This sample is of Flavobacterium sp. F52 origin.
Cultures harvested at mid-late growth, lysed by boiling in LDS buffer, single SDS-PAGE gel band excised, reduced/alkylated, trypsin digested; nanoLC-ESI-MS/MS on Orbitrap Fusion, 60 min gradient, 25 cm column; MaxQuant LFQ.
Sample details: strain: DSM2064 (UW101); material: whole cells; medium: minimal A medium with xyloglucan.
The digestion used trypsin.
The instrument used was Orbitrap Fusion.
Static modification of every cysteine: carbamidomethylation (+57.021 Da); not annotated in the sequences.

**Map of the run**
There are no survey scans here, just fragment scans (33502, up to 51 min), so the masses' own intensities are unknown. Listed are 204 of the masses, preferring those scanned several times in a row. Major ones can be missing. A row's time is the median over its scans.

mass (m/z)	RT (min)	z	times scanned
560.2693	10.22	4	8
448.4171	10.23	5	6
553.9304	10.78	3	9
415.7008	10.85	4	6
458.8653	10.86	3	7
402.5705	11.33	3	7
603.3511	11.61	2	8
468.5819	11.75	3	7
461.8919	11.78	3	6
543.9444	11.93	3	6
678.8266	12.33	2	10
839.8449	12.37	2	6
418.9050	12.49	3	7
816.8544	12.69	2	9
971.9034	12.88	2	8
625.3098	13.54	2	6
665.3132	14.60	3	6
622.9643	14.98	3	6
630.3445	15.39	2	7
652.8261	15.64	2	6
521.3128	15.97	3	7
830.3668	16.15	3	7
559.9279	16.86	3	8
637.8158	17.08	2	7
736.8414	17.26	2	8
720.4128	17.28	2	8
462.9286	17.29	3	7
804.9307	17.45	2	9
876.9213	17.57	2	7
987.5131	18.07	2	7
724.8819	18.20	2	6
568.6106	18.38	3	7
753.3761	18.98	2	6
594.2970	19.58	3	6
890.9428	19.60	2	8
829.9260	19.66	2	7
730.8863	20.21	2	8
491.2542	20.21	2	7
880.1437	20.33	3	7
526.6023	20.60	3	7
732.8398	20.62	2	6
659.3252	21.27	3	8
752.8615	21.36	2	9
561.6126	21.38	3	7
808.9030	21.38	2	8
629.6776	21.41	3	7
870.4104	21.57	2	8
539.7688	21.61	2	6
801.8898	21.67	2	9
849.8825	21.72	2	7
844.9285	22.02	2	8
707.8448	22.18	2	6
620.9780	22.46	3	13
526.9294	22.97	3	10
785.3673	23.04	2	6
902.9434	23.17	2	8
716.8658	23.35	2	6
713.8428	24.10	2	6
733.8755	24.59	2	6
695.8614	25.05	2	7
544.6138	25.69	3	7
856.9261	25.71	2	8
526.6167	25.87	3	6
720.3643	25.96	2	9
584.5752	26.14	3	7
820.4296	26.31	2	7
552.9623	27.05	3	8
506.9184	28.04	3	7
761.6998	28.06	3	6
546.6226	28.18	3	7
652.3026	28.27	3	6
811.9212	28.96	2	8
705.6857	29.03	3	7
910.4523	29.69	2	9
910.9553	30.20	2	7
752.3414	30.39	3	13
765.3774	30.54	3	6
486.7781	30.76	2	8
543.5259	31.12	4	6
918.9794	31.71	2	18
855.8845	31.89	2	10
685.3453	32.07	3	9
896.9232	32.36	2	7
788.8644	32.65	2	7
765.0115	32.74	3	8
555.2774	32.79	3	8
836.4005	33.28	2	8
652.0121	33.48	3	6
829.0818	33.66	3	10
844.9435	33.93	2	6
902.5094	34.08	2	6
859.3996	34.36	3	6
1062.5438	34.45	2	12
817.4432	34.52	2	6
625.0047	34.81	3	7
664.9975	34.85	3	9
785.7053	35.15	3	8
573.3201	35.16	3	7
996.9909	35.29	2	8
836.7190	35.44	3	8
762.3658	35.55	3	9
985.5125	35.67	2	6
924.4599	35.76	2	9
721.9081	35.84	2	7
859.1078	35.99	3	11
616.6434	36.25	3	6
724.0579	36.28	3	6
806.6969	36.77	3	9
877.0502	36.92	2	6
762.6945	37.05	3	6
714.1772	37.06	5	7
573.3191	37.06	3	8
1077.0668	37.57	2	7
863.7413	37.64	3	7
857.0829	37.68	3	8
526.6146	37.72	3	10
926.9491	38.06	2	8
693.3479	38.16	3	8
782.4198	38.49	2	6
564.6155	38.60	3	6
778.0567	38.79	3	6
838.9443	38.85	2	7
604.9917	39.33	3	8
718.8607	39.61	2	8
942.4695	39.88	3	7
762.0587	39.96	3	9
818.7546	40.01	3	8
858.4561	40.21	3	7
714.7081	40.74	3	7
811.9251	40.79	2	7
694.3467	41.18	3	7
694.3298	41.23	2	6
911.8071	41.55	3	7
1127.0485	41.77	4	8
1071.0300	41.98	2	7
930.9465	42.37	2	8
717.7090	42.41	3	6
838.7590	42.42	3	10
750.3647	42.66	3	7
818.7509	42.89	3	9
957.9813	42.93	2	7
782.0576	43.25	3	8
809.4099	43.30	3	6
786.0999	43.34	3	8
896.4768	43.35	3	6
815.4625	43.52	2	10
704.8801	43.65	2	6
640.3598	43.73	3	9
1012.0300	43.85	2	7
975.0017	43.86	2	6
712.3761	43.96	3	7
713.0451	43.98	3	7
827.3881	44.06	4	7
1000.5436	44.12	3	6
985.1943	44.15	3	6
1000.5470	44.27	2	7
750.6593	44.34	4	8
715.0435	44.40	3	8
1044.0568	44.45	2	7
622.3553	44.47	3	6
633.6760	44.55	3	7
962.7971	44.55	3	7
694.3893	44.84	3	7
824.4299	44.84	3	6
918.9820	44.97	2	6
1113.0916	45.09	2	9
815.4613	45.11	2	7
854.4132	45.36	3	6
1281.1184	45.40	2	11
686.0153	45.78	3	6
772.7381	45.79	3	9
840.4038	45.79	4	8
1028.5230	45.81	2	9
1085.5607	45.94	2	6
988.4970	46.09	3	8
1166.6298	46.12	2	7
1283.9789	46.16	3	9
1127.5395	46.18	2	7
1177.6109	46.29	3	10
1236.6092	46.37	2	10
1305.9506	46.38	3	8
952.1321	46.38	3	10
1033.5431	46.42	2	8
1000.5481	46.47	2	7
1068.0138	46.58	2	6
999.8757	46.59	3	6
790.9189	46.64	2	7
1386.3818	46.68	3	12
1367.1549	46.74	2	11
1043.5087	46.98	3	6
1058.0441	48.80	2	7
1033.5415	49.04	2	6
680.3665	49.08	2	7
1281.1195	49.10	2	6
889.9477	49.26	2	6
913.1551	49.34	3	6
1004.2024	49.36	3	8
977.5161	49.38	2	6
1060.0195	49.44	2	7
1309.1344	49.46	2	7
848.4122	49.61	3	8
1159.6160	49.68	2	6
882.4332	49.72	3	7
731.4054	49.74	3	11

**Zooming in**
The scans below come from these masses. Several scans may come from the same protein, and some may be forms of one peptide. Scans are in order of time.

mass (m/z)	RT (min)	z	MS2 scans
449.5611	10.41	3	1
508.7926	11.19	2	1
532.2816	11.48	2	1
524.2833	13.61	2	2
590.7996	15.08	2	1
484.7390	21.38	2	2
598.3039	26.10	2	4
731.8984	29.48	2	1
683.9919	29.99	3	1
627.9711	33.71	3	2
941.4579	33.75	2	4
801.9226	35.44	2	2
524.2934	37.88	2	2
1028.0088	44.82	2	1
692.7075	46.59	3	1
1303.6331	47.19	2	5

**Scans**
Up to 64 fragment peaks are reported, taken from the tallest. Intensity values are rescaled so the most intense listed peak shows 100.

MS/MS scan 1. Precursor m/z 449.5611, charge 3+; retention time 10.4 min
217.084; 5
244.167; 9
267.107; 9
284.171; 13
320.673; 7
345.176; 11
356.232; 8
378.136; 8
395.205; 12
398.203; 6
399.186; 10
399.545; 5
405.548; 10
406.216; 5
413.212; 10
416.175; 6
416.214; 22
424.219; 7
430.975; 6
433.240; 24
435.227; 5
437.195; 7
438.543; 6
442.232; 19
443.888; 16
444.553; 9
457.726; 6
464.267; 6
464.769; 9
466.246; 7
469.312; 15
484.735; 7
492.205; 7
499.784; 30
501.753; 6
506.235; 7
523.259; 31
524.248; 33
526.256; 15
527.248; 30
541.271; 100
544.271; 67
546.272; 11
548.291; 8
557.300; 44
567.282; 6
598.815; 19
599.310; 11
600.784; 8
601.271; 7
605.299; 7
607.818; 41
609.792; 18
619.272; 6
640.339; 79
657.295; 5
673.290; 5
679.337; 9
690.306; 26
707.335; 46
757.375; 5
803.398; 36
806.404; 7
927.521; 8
Match: KSEAQYVQEHK
Estimated probability: 99%
Labelled peaks:
- int. SE, 217.08
- int. EH, 267.11
- y2+, 284.17
- y5++, 320.67
- b3+, 345.18
- y3-H2O+, 395.21
- b4-H2O+, 398.20
- b4-NH3+, 399.19
- y3+, 413.21
- int. SEAQ, 416.18
- b4+, 416.21
- precursor-NH3+++, 443.89
- int. EAQY, 492.21
- y8++, 501.75
- y4-H2O+, 523.26
- y4-NH3+, 524.25
- b5-H2O+, 526.26
- b5-NH3+, 527.25
- y4+, 541.27
- b5+, 544.27
- b10++, 600.78
- y10-NH3++, 601.27
- y10++, 609.79
- y5+, 640.34
- a6+, 679.34
- b6-NH3+, 690.31
- b6+, 707.34
- y6+, 803.40
- b7+, 806.40

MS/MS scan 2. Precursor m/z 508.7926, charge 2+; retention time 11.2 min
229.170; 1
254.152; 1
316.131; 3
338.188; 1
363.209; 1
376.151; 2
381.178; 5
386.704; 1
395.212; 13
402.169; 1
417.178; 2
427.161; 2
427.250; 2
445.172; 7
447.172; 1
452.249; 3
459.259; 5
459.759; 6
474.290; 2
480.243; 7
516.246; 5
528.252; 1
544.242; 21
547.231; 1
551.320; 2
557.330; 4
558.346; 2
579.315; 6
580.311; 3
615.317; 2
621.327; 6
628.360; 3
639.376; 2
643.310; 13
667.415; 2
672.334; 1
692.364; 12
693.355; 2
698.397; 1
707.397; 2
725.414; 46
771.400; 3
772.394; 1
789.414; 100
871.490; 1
Match: VKPAM(ox)EVVK
Estimated probability: 99%
Labelled peaks:
- int. PAM(ox), 316.13
- int. M(ox)EV, 376.15
- y7++, 395.21
- int. PAM(ox)E, 445.17
- y8++, 459.26
- y8++ isotope, 459.76
- y4+, 474.29
- int. PAM(ox)EV, 544.24
- y5-CH4SO+, 557.33
- y5+, 621.33
- y6-CH4SO+, 628.36
- int. PAM(ox)EVV, 643.31
- b6+, 672.33
- y6+, 692.36
- y7-CH4SO+, 725.41
- b7+, 771.40
- y7-NH3+, 772.39
- y7+, 789.41

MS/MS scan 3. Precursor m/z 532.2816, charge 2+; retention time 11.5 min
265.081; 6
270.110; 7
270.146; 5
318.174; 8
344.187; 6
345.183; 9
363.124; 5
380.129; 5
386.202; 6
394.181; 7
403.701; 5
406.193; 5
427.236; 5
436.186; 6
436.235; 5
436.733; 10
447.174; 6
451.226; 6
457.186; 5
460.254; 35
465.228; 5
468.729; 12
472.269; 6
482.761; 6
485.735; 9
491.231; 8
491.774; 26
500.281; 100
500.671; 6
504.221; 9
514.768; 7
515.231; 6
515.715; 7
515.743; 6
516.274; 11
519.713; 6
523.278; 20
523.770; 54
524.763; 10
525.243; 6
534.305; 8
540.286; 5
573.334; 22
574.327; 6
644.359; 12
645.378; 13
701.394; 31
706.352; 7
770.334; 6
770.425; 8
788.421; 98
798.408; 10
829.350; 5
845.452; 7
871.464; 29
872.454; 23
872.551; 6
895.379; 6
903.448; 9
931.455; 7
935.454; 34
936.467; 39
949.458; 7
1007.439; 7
Match: KM(ox)SGAIGVER
Estimated probability: 99%
Labelled peaks:
- y3-NH3+, 386.20
- y4+, 460.25
- b5+, 491.23
- precursor-CH4SO++, 500.28
- precursor-H2O++, 523.28
- precursor-NH3++, 523.77
- y5+, 573.33
- y7+, 701.39
- y8-H2O+, 770.43
- y8+, 788.42
- y9-CH4SO+, 871.46
- y9+, 935.45

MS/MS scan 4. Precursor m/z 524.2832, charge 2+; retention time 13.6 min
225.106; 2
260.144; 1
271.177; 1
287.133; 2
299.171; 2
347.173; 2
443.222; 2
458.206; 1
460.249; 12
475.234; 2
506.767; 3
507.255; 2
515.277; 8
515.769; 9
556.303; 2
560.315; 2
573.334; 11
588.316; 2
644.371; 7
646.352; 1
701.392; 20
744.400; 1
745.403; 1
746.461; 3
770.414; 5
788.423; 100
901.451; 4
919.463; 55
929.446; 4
Compared with scan 3, this peptide measures about 16.00 Da lighter. The peaks in common include that scan's y4+, y5+, y7+ and y8+. Moved by the same mass: that scan's b5+ to 475.23, y9+ to 919.46.
Match: KMSGAIGVER
Estimated probability: 99%
Labelled peaks:
- b2+, 260.14
- y2-NH3+, 287.13
- int. GAIG, 299.17
- b3+, 347.17
- y4-NH3+, 443.22
- b5-NH3+, 458.21
- y4+, 460.25
- b5+, 475.23
- precursor-H2O++, 515.28
- precursor-NH3++, 515.77
- y5-NH3+, 556.30
- y5+, 573.33
- b6+, 588.32
- y6+, 644.37
- y7+, 701.39
- b8+, 744.40
- y8-H2O+, 770.41
- y8+, 788.42
- y9-H2O+, 901.45
- y9+, 919.46

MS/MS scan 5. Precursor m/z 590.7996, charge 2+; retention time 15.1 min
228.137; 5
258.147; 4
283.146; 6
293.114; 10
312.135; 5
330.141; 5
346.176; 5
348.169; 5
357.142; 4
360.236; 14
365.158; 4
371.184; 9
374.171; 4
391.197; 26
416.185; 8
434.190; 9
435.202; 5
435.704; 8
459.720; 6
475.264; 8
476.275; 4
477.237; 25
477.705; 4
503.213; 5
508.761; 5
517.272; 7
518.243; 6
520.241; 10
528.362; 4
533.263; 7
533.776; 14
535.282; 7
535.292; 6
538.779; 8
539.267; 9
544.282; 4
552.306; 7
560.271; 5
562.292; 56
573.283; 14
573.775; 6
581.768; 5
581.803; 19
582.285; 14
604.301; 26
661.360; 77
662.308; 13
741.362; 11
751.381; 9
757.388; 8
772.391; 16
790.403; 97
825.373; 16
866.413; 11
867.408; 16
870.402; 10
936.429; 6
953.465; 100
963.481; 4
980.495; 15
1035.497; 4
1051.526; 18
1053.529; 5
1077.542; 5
Match: NLYEVSDGRK
Estimated probability: 99%
Labelled peaks:
- b2+, 228.14
- int. YE, 293.11
- y3+, 360.24
- b3-NH3+, 374.17
- b3+, 391.20
- y4+, 475.26
- y8++, 477.24
- b4-NH3+, 503.21
- b4+, 520.24
- y9++, 533.78
- y5-H2O+, 544.28
- y5+, 562.29
- precursor-H2O++, 581.80
- precursor-NH3++, 582.29
- y6+, 661.36
- y7-H2O+, 772.39
- y7+, 790.40
- y8-NH3+, 936.43
- y8+, 953.47
Probably co-isolated: FYEHSGIDGR (2+, m/z 590.77): y5+ 517.27, y6+ 604.30, y7+ 741.36, y8+ 870.40

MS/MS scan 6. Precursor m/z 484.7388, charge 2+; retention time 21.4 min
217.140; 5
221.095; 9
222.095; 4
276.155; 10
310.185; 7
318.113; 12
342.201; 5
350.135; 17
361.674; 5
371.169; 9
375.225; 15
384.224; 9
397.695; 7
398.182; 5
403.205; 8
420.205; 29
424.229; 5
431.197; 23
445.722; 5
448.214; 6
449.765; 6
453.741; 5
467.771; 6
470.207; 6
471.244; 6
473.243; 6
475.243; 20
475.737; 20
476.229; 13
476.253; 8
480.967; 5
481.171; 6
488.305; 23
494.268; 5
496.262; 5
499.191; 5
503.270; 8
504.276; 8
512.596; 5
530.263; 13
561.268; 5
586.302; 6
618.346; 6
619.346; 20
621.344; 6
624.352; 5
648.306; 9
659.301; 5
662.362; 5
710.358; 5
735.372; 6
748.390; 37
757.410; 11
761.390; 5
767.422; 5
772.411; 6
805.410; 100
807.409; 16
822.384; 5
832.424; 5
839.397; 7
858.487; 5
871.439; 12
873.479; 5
Match: YGEMLVEK
Estimated probability: 99%
Labelled peaks:
- b2+, 221.10
- y2+, 276.16
- int. GEM, 318.11
- int. LVE, 342.20
- b3+, 350.14
- y3+, 375.23
- y7++, 403.21
- int. GEML, 431.20
- int. EMLV, 473.24
- precursor-H2O++, 475.74
- precursor-NH3++, 476.23
- b4+, 481.17
- y4+, 488.31
- y5+, 619.35
- y6+, 748.39
- y7+, 805.41
- b7+, 822.38

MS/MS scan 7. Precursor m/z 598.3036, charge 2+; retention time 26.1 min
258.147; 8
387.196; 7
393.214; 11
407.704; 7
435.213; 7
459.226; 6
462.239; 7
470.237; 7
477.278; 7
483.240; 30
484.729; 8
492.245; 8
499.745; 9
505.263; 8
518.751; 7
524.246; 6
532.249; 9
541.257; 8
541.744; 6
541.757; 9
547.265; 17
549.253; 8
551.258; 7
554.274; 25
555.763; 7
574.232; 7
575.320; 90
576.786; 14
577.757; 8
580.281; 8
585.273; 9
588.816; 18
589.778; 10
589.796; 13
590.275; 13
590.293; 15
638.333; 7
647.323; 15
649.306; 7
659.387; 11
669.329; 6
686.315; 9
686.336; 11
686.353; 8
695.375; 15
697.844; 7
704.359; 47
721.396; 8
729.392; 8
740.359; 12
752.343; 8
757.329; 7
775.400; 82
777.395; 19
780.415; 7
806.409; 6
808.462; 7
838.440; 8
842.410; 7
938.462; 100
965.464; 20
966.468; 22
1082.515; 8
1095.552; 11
Match: TGVYAEPSMLK
Estimated probability: 90%
Labelled peaks:
- b3+, 258.15
- b5+, 492.25
- y5+, 575.32
- y6-H2O+, 686.35
- y6+, 704.36
- y7+, 775.40
- y8+, 938.46

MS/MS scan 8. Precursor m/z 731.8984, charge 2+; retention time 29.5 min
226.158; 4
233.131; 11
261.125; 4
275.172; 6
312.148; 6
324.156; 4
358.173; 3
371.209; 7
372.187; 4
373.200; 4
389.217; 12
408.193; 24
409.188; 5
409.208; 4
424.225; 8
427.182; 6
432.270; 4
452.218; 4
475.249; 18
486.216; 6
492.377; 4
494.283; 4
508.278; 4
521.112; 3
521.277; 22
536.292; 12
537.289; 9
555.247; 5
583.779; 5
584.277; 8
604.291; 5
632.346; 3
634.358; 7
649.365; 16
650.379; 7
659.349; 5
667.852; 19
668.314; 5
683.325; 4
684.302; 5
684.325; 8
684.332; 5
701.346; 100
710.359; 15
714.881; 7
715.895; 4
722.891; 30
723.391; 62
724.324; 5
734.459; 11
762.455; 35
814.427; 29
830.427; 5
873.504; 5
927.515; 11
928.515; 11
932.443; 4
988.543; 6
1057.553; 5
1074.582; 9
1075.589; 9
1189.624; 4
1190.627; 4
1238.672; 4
Match: KPYFIIPEAEQK
Estimated probability: 99%
Labelled peaks:
- b2+, 226.16
- int. PY, 261.13
- y2+, 275.17
- b3-H2O+, 371.21
- b3-NH3+, 372.19
- b3+, 389.22
- int. PYF, 408.19
- int. YFI, 424.23
- int. PEAE, 427.18
- y4+, 475.25
- int. PYFI, 521.28
- b4+, 536.29
- y5+, 604.29
- b5-NH3+, 632.35
- int. PYFII, 634.36
- b5+, 649.37
- y11-NH3++, 659.35
- y11++, 667.85
- y6-H2O+, 683.33
- y6-NH3+, 684.33
- y6+, 701.35
- precursor-H2O++, 722.89
- precursor-NH3++, 723.39
- a6+, 734.46
- b6+, 762.46
- y7+, 814.43
- y8+, 927.52
- y8+ isotope, 928.52
- b8+, 988.54
- y9-NH3+, 1057.55
- y9+, 1074.58
- y9+ isotope, 1075.59

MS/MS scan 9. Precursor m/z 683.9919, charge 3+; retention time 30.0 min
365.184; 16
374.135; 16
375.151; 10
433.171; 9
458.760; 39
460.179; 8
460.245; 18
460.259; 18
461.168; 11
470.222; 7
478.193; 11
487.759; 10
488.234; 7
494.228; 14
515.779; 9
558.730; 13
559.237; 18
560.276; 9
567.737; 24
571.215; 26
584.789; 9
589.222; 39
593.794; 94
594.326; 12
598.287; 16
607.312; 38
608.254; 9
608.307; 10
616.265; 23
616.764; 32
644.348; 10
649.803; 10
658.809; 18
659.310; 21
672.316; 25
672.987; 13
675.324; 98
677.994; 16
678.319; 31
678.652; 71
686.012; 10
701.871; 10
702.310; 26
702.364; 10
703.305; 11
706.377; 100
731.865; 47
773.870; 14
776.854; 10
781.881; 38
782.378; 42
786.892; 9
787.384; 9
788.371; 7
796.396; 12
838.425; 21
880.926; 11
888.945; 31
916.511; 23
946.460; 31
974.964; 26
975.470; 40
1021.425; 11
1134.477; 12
Match: TGDTLCDEKNPIVLESMK
Estimated probability: 90%
Labelled peaks:
- y3+, 365.18
- b4+, 375.15
- y8++, 458.76
- b5-H2O+, 470.22
- b5+, 488.23
- y4+, 494.23
- y9++, 515.78
- b10-H2O++, 558.73
- b10++, 567.74
- y5+, 607.31
- b11++, 616.27
- b11++ isotope, 616.76
- y11++, 644.35
- precursor-H2O+++, 677.99
- precursor-NH3+++, 678.32
- precursor-NH3+++ isotope, 678.65
- y12++, 701.87
- y6+, 706.38
- y13++, 781.88
- y13++ isotope, 782.38
- y14++, 838.43
- y15++, 888.95
- y8+, 916.51
- y16++, 946.46
- y17++, 974.96
- y17++ isotope, 975.47
- b10+, 1134.48

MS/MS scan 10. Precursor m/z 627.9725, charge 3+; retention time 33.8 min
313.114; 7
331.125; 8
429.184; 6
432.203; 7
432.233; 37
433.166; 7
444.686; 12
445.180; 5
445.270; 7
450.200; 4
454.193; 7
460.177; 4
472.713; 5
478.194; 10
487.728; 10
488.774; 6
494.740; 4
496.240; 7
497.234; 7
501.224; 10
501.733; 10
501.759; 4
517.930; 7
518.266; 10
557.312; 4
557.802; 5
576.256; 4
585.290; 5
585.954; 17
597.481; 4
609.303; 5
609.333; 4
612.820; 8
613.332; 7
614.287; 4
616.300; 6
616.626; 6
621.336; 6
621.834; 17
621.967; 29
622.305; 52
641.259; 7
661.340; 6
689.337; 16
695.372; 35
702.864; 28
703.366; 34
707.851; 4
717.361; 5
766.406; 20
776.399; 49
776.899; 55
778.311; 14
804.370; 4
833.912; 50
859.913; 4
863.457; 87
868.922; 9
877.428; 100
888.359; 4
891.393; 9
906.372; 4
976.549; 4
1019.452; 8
Match: GASDFYQHIPASYLNAK
Estimated probability: 99%
Labelled peaks:
- b4-H2O+, 313.11
- b4+, 331.13
- int. YQH, 429.18
- y8++, 432.23
- b8-H2O++, 444.69
- b8-NH3++, 445.18
- y4+, 445.27
- a5+, 450.20
- b5-H2O+, 460.18
- b5+, 478.19
- y9++, 488.77
- b9-H2O++, 501.22
- y10++, 557.31
- int. FYQH, 576.26
- y15+++, 585.29
- y11-NH3++, 612.82
- y11++, 621.34
- precursor-H2O+++, 621.97
- precursor-NH3+++, 622.31
- b6+, 641.26
- y6+, 695.37
- y12++, 702.86
- y12++ isotope, 703.37
- y7+, 766.41
- y13++, 776.40
- y13++ isotope, 776.90
- y14++, 833.91
- y8+, 863.46
- y15-NH3++, 868.92
- y15++, 877.43
- b8-H2O+, 888.36
- b8+, 906.37
- y9+, 976.55
- b9+, 1019.45

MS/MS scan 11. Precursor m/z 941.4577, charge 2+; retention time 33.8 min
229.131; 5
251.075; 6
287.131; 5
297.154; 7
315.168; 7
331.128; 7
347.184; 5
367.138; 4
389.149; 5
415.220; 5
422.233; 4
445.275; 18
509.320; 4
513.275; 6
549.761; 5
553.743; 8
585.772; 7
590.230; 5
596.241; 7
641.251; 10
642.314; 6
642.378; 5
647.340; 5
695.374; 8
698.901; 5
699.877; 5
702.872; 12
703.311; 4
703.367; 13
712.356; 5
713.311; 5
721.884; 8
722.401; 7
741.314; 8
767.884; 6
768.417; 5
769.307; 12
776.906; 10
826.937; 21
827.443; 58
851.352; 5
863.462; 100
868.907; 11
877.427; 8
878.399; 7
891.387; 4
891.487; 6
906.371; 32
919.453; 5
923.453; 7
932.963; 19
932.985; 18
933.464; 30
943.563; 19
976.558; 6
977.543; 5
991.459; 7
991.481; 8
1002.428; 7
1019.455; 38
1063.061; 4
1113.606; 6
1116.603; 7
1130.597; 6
Same neutral mass as scan 10, at another charge and at about the same time. Recurring here: scan 10's b8+, b9+, y4+, y6+, y8+, y9+, y12++ and y15++.
Match: GASDFYQHIPASYLNAK
Estimated probability: 99%
Labelled peaks:
- y3-NH3+, 315.17
- b4+, 331.13
- y4+, 445.28
- b10-H2O++, 549.76
- b11-NH3++, 585.77
- b6+, 641.25
- y6+, 695.37
- y12++, 702.87
- a7+, 741.31
- y13-NH3++, 767.88
- b7+, 769.31
- y8+, 863.46
- y15-NH3++, 868.91
- y15++, 877.43
- b8+, 906.37
- precursor-NH3++, 932.96
- precursor-NH3++ isotope, 933.46
- y9+, 976.56
- a9+, 991.46
- b9-NH3+, 1002.43
- b9+, 1019.46
- y10+, 1113.61

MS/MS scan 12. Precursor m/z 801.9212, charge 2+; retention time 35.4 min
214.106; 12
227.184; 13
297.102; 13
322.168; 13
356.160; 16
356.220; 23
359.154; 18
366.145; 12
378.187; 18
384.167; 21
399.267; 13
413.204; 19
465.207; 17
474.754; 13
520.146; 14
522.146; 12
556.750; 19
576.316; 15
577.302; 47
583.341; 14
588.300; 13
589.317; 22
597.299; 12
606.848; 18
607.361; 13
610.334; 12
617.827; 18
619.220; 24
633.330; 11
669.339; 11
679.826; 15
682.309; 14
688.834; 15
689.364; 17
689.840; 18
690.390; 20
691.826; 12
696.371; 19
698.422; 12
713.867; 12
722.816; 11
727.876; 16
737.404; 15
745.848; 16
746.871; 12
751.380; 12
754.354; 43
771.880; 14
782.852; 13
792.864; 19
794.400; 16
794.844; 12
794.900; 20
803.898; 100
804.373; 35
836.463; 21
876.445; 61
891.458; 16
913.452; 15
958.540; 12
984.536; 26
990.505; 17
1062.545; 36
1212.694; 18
Match: LIEQGSVGEIFADPK
Estimated probability: 90%
Labelled peaks:
- b3+, 356.22
- y4-NH3+, 413.20
- y5+, 577.30
- y13-H2O++, 679.83
- y13++, 688.83
- y6+, 690.39
- y8+, 876.45
- b9+, 913.45
- y10+, 1062.55

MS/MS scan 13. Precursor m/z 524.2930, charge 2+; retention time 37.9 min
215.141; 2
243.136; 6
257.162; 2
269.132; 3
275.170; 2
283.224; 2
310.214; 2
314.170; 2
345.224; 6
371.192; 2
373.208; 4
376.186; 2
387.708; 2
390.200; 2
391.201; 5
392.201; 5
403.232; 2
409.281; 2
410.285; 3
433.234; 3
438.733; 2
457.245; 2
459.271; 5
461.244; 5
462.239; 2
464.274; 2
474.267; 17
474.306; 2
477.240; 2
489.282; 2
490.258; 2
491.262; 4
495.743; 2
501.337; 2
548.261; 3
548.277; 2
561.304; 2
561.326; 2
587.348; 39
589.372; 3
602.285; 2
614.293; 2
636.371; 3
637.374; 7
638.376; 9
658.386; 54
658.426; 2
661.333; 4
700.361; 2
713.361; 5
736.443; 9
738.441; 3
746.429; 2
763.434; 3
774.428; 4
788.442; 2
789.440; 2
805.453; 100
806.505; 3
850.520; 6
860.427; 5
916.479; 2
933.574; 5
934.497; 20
Match: LEFALEGIR
Estimated probability: 99%
Labelled peaks:
- a2+, 215.14
- b2+, 243.14
- int. ALE, 314.17
- y3+, 345.22
- int. ALEG, 371.19
- b3+, 390.20
- y7++, 403.23
- y4-NH3+, 457.25
- b4+, 461.24
- y4+, 474.27
- y5+, 587.35
- y6+, 658.39
- y7-NH3+, 788.44
- y7+, 805.45
- y8-H2O+, 916.48
- y8+, 934.50

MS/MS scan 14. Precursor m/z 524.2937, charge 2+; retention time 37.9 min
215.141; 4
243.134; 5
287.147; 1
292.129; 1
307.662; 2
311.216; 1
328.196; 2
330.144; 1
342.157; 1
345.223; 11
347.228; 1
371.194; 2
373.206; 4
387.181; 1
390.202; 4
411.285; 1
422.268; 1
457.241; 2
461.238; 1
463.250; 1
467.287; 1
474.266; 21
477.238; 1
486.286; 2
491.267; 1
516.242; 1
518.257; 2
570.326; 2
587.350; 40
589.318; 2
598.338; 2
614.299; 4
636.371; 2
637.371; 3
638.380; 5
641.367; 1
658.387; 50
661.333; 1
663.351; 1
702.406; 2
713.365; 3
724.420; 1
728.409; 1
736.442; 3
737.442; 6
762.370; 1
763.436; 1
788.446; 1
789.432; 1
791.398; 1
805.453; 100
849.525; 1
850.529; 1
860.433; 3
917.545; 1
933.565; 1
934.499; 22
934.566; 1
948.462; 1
Same precursor as scan 13 and at about the same time. The peaks in common include that scan's b3+, b4+, y3+, y4+, y5+, y6+, y7+ and y8+.
Match: LEFALEGIR
Estimated probability: 99%
Labelled peaks:
- a2+, 215.14
- b2+, 243.13
- y3-NH3+, 328.20
- y3+, 345.22
- int. ALEG, 371.19
- b3+, 390.20
- y4-NH3+, 457.24
- b4+, 461.24
- y4+, 474.27
- y5-NH3+, 570.33
- y5+, 587.35
- y6-NH3+, 641.37
- y6+, 658.39
- y7+, 805.45
- y8+, 934.50

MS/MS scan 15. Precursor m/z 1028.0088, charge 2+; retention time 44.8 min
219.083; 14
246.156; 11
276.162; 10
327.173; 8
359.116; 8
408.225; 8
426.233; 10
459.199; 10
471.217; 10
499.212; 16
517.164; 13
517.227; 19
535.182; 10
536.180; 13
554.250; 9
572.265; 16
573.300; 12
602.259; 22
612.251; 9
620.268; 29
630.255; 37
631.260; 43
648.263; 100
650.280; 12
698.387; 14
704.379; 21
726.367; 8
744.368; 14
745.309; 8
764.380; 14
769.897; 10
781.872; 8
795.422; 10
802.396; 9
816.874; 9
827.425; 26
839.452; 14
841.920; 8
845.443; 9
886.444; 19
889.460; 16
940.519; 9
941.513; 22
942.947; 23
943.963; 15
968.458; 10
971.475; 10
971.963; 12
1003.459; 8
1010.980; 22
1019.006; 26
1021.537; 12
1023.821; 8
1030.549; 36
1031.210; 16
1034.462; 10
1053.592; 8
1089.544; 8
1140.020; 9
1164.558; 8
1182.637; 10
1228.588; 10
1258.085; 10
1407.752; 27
Match: IGN(deam)SGSMPQEIIEGFAYLK
Estimated probability: 95%
Labelled peaks:
- b6-H2O+, 499.21
- b6+, 517.23
- a7+, 620.27
- b7-H2O+, 630.26
- b7+, 648.26
- y6+, 698.39
- y12++, 704.38
- b8+, 745.31
- y13++, 769.90
- y7+, 827.43
- y15++, 841.92
- y8+, 940.52
- y17++, 942.95
- y18++, 971.48
- precursor-H2O++, 1019.01
- y9+, 1053.59
- y10+, 1182.64
- b12+, 1228.59
- y12+, 1407.75

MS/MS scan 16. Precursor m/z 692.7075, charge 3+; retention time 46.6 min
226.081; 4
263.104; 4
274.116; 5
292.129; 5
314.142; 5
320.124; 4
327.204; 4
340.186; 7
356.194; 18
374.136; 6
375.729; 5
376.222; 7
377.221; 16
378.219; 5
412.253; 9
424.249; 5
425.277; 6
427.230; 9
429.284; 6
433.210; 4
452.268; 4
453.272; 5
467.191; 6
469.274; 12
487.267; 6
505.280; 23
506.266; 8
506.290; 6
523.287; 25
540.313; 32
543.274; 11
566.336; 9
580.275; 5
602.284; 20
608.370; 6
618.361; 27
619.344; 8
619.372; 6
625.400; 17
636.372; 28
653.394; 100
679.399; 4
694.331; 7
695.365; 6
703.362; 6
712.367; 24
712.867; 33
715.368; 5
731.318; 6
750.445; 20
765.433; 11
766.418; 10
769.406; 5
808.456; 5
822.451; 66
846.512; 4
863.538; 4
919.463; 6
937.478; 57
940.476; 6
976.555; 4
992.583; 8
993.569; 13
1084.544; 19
Match: ALINQLPLEFDGFIQMVK
Estimated probability: 99%
Labelled peaks:
- int. FD, 263.10
- int. FDG, 320.12
- int. PLE, 340.19
- int. INQ, 356.19
- y3+, 377.22
- b4+, 412.25
- int. DGFI, 433.21
- int. LPLE, 453.27
- int. FDGF, 467.19
- int. LINQ, 469.27
- y4-H2O+, 487.27
- y4+, 505.28
- b5-NH3+, 523.29
- b5+, 540.31
- int. PLEFD, 602.28
- y5+, 618.36
- a6+, 625.40
- b6-NH3+, 636.37
- b6+, 653.39
- y12-H2O++, 703.36
- y12++, 712.37
- y12++ isotope, 712.87
- b7+, 750.45
- y6+, 765.43
- y7+, 822.45
- b8-NH3+, 846.51
- b8+, 863.54
- y8-H2O+, 919.46
- y8+, 937.48
- b9+, 992.58
- y9+, 1084.54

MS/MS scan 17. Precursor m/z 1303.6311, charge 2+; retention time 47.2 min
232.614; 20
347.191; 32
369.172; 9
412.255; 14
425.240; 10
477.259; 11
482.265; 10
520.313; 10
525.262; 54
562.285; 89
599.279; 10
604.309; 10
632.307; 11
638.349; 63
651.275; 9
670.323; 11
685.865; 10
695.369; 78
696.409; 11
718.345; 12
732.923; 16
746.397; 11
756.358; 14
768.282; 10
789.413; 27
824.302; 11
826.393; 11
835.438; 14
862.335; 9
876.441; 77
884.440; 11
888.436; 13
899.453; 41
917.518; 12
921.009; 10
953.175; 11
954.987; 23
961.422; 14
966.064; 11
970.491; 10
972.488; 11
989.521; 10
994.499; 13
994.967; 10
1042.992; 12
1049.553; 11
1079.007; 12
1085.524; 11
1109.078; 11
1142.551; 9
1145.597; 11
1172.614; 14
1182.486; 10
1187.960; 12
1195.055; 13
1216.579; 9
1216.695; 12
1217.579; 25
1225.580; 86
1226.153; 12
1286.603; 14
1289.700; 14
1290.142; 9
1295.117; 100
Match: GVPAEALGGFADMMNGVISNLSQEAK
Estimated probability: 99%
Labelled peaks:
- y3+, 347.19
- int. PAEA, 369.17
- b6+, 525.26
- y5+, 562.29
- b7+, 638.35
- b8+, 695.37
- y7+, 789.41
- y8+, 876.44
- b10+, 899.45
- b11+, 970.49
- y9-NH3+, 972.49
- y9+, 989.52
- b12+, 1085.52
- y11+, 1145.60
- b13+, 1216.58
- y24++, 1225.58
- precursor-NH3++, 1295.12

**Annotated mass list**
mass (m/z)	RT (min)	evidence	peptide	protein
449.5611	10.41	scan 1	KSEAQYVQEHK	-
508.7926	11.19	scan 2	VKPAM(ox)EVVK	-
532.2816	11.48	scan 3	KM(ox)SGAIGVER	-
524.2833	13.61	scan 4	KMSGAIGVER	-
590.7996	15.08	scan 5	NLYEVSDGRK	-
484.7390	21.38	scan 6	YGEMLVEK	folE
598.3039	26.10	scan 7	TGVYAEPSMLK	-
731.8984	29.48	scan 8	KPYFIIPEAEQK	-
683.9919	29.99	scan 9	TGDTLCDEKNPIVLESMK	-
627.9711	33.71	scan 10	GASDFYQHIPASYLNAK	-
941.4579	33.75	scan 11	GASDFYQHIPASYLNAK	-
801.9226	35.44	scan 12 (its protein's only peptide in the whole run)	LIEQGSVGEIFADPK	DL-methionine transporter ATP-binding subunit (A0A444W563) (rests on one peptide)
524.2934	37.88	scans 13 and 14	LEFALEGIR	-
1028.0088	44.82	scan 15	IGN(deam)SGSMPQEIIEGFAYLK	-
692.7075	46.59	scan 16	ALINQLPLEFDGFIQMVK	-
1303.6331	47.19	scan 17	GVPAEALGGFADMMNGVISNLSQEAK	-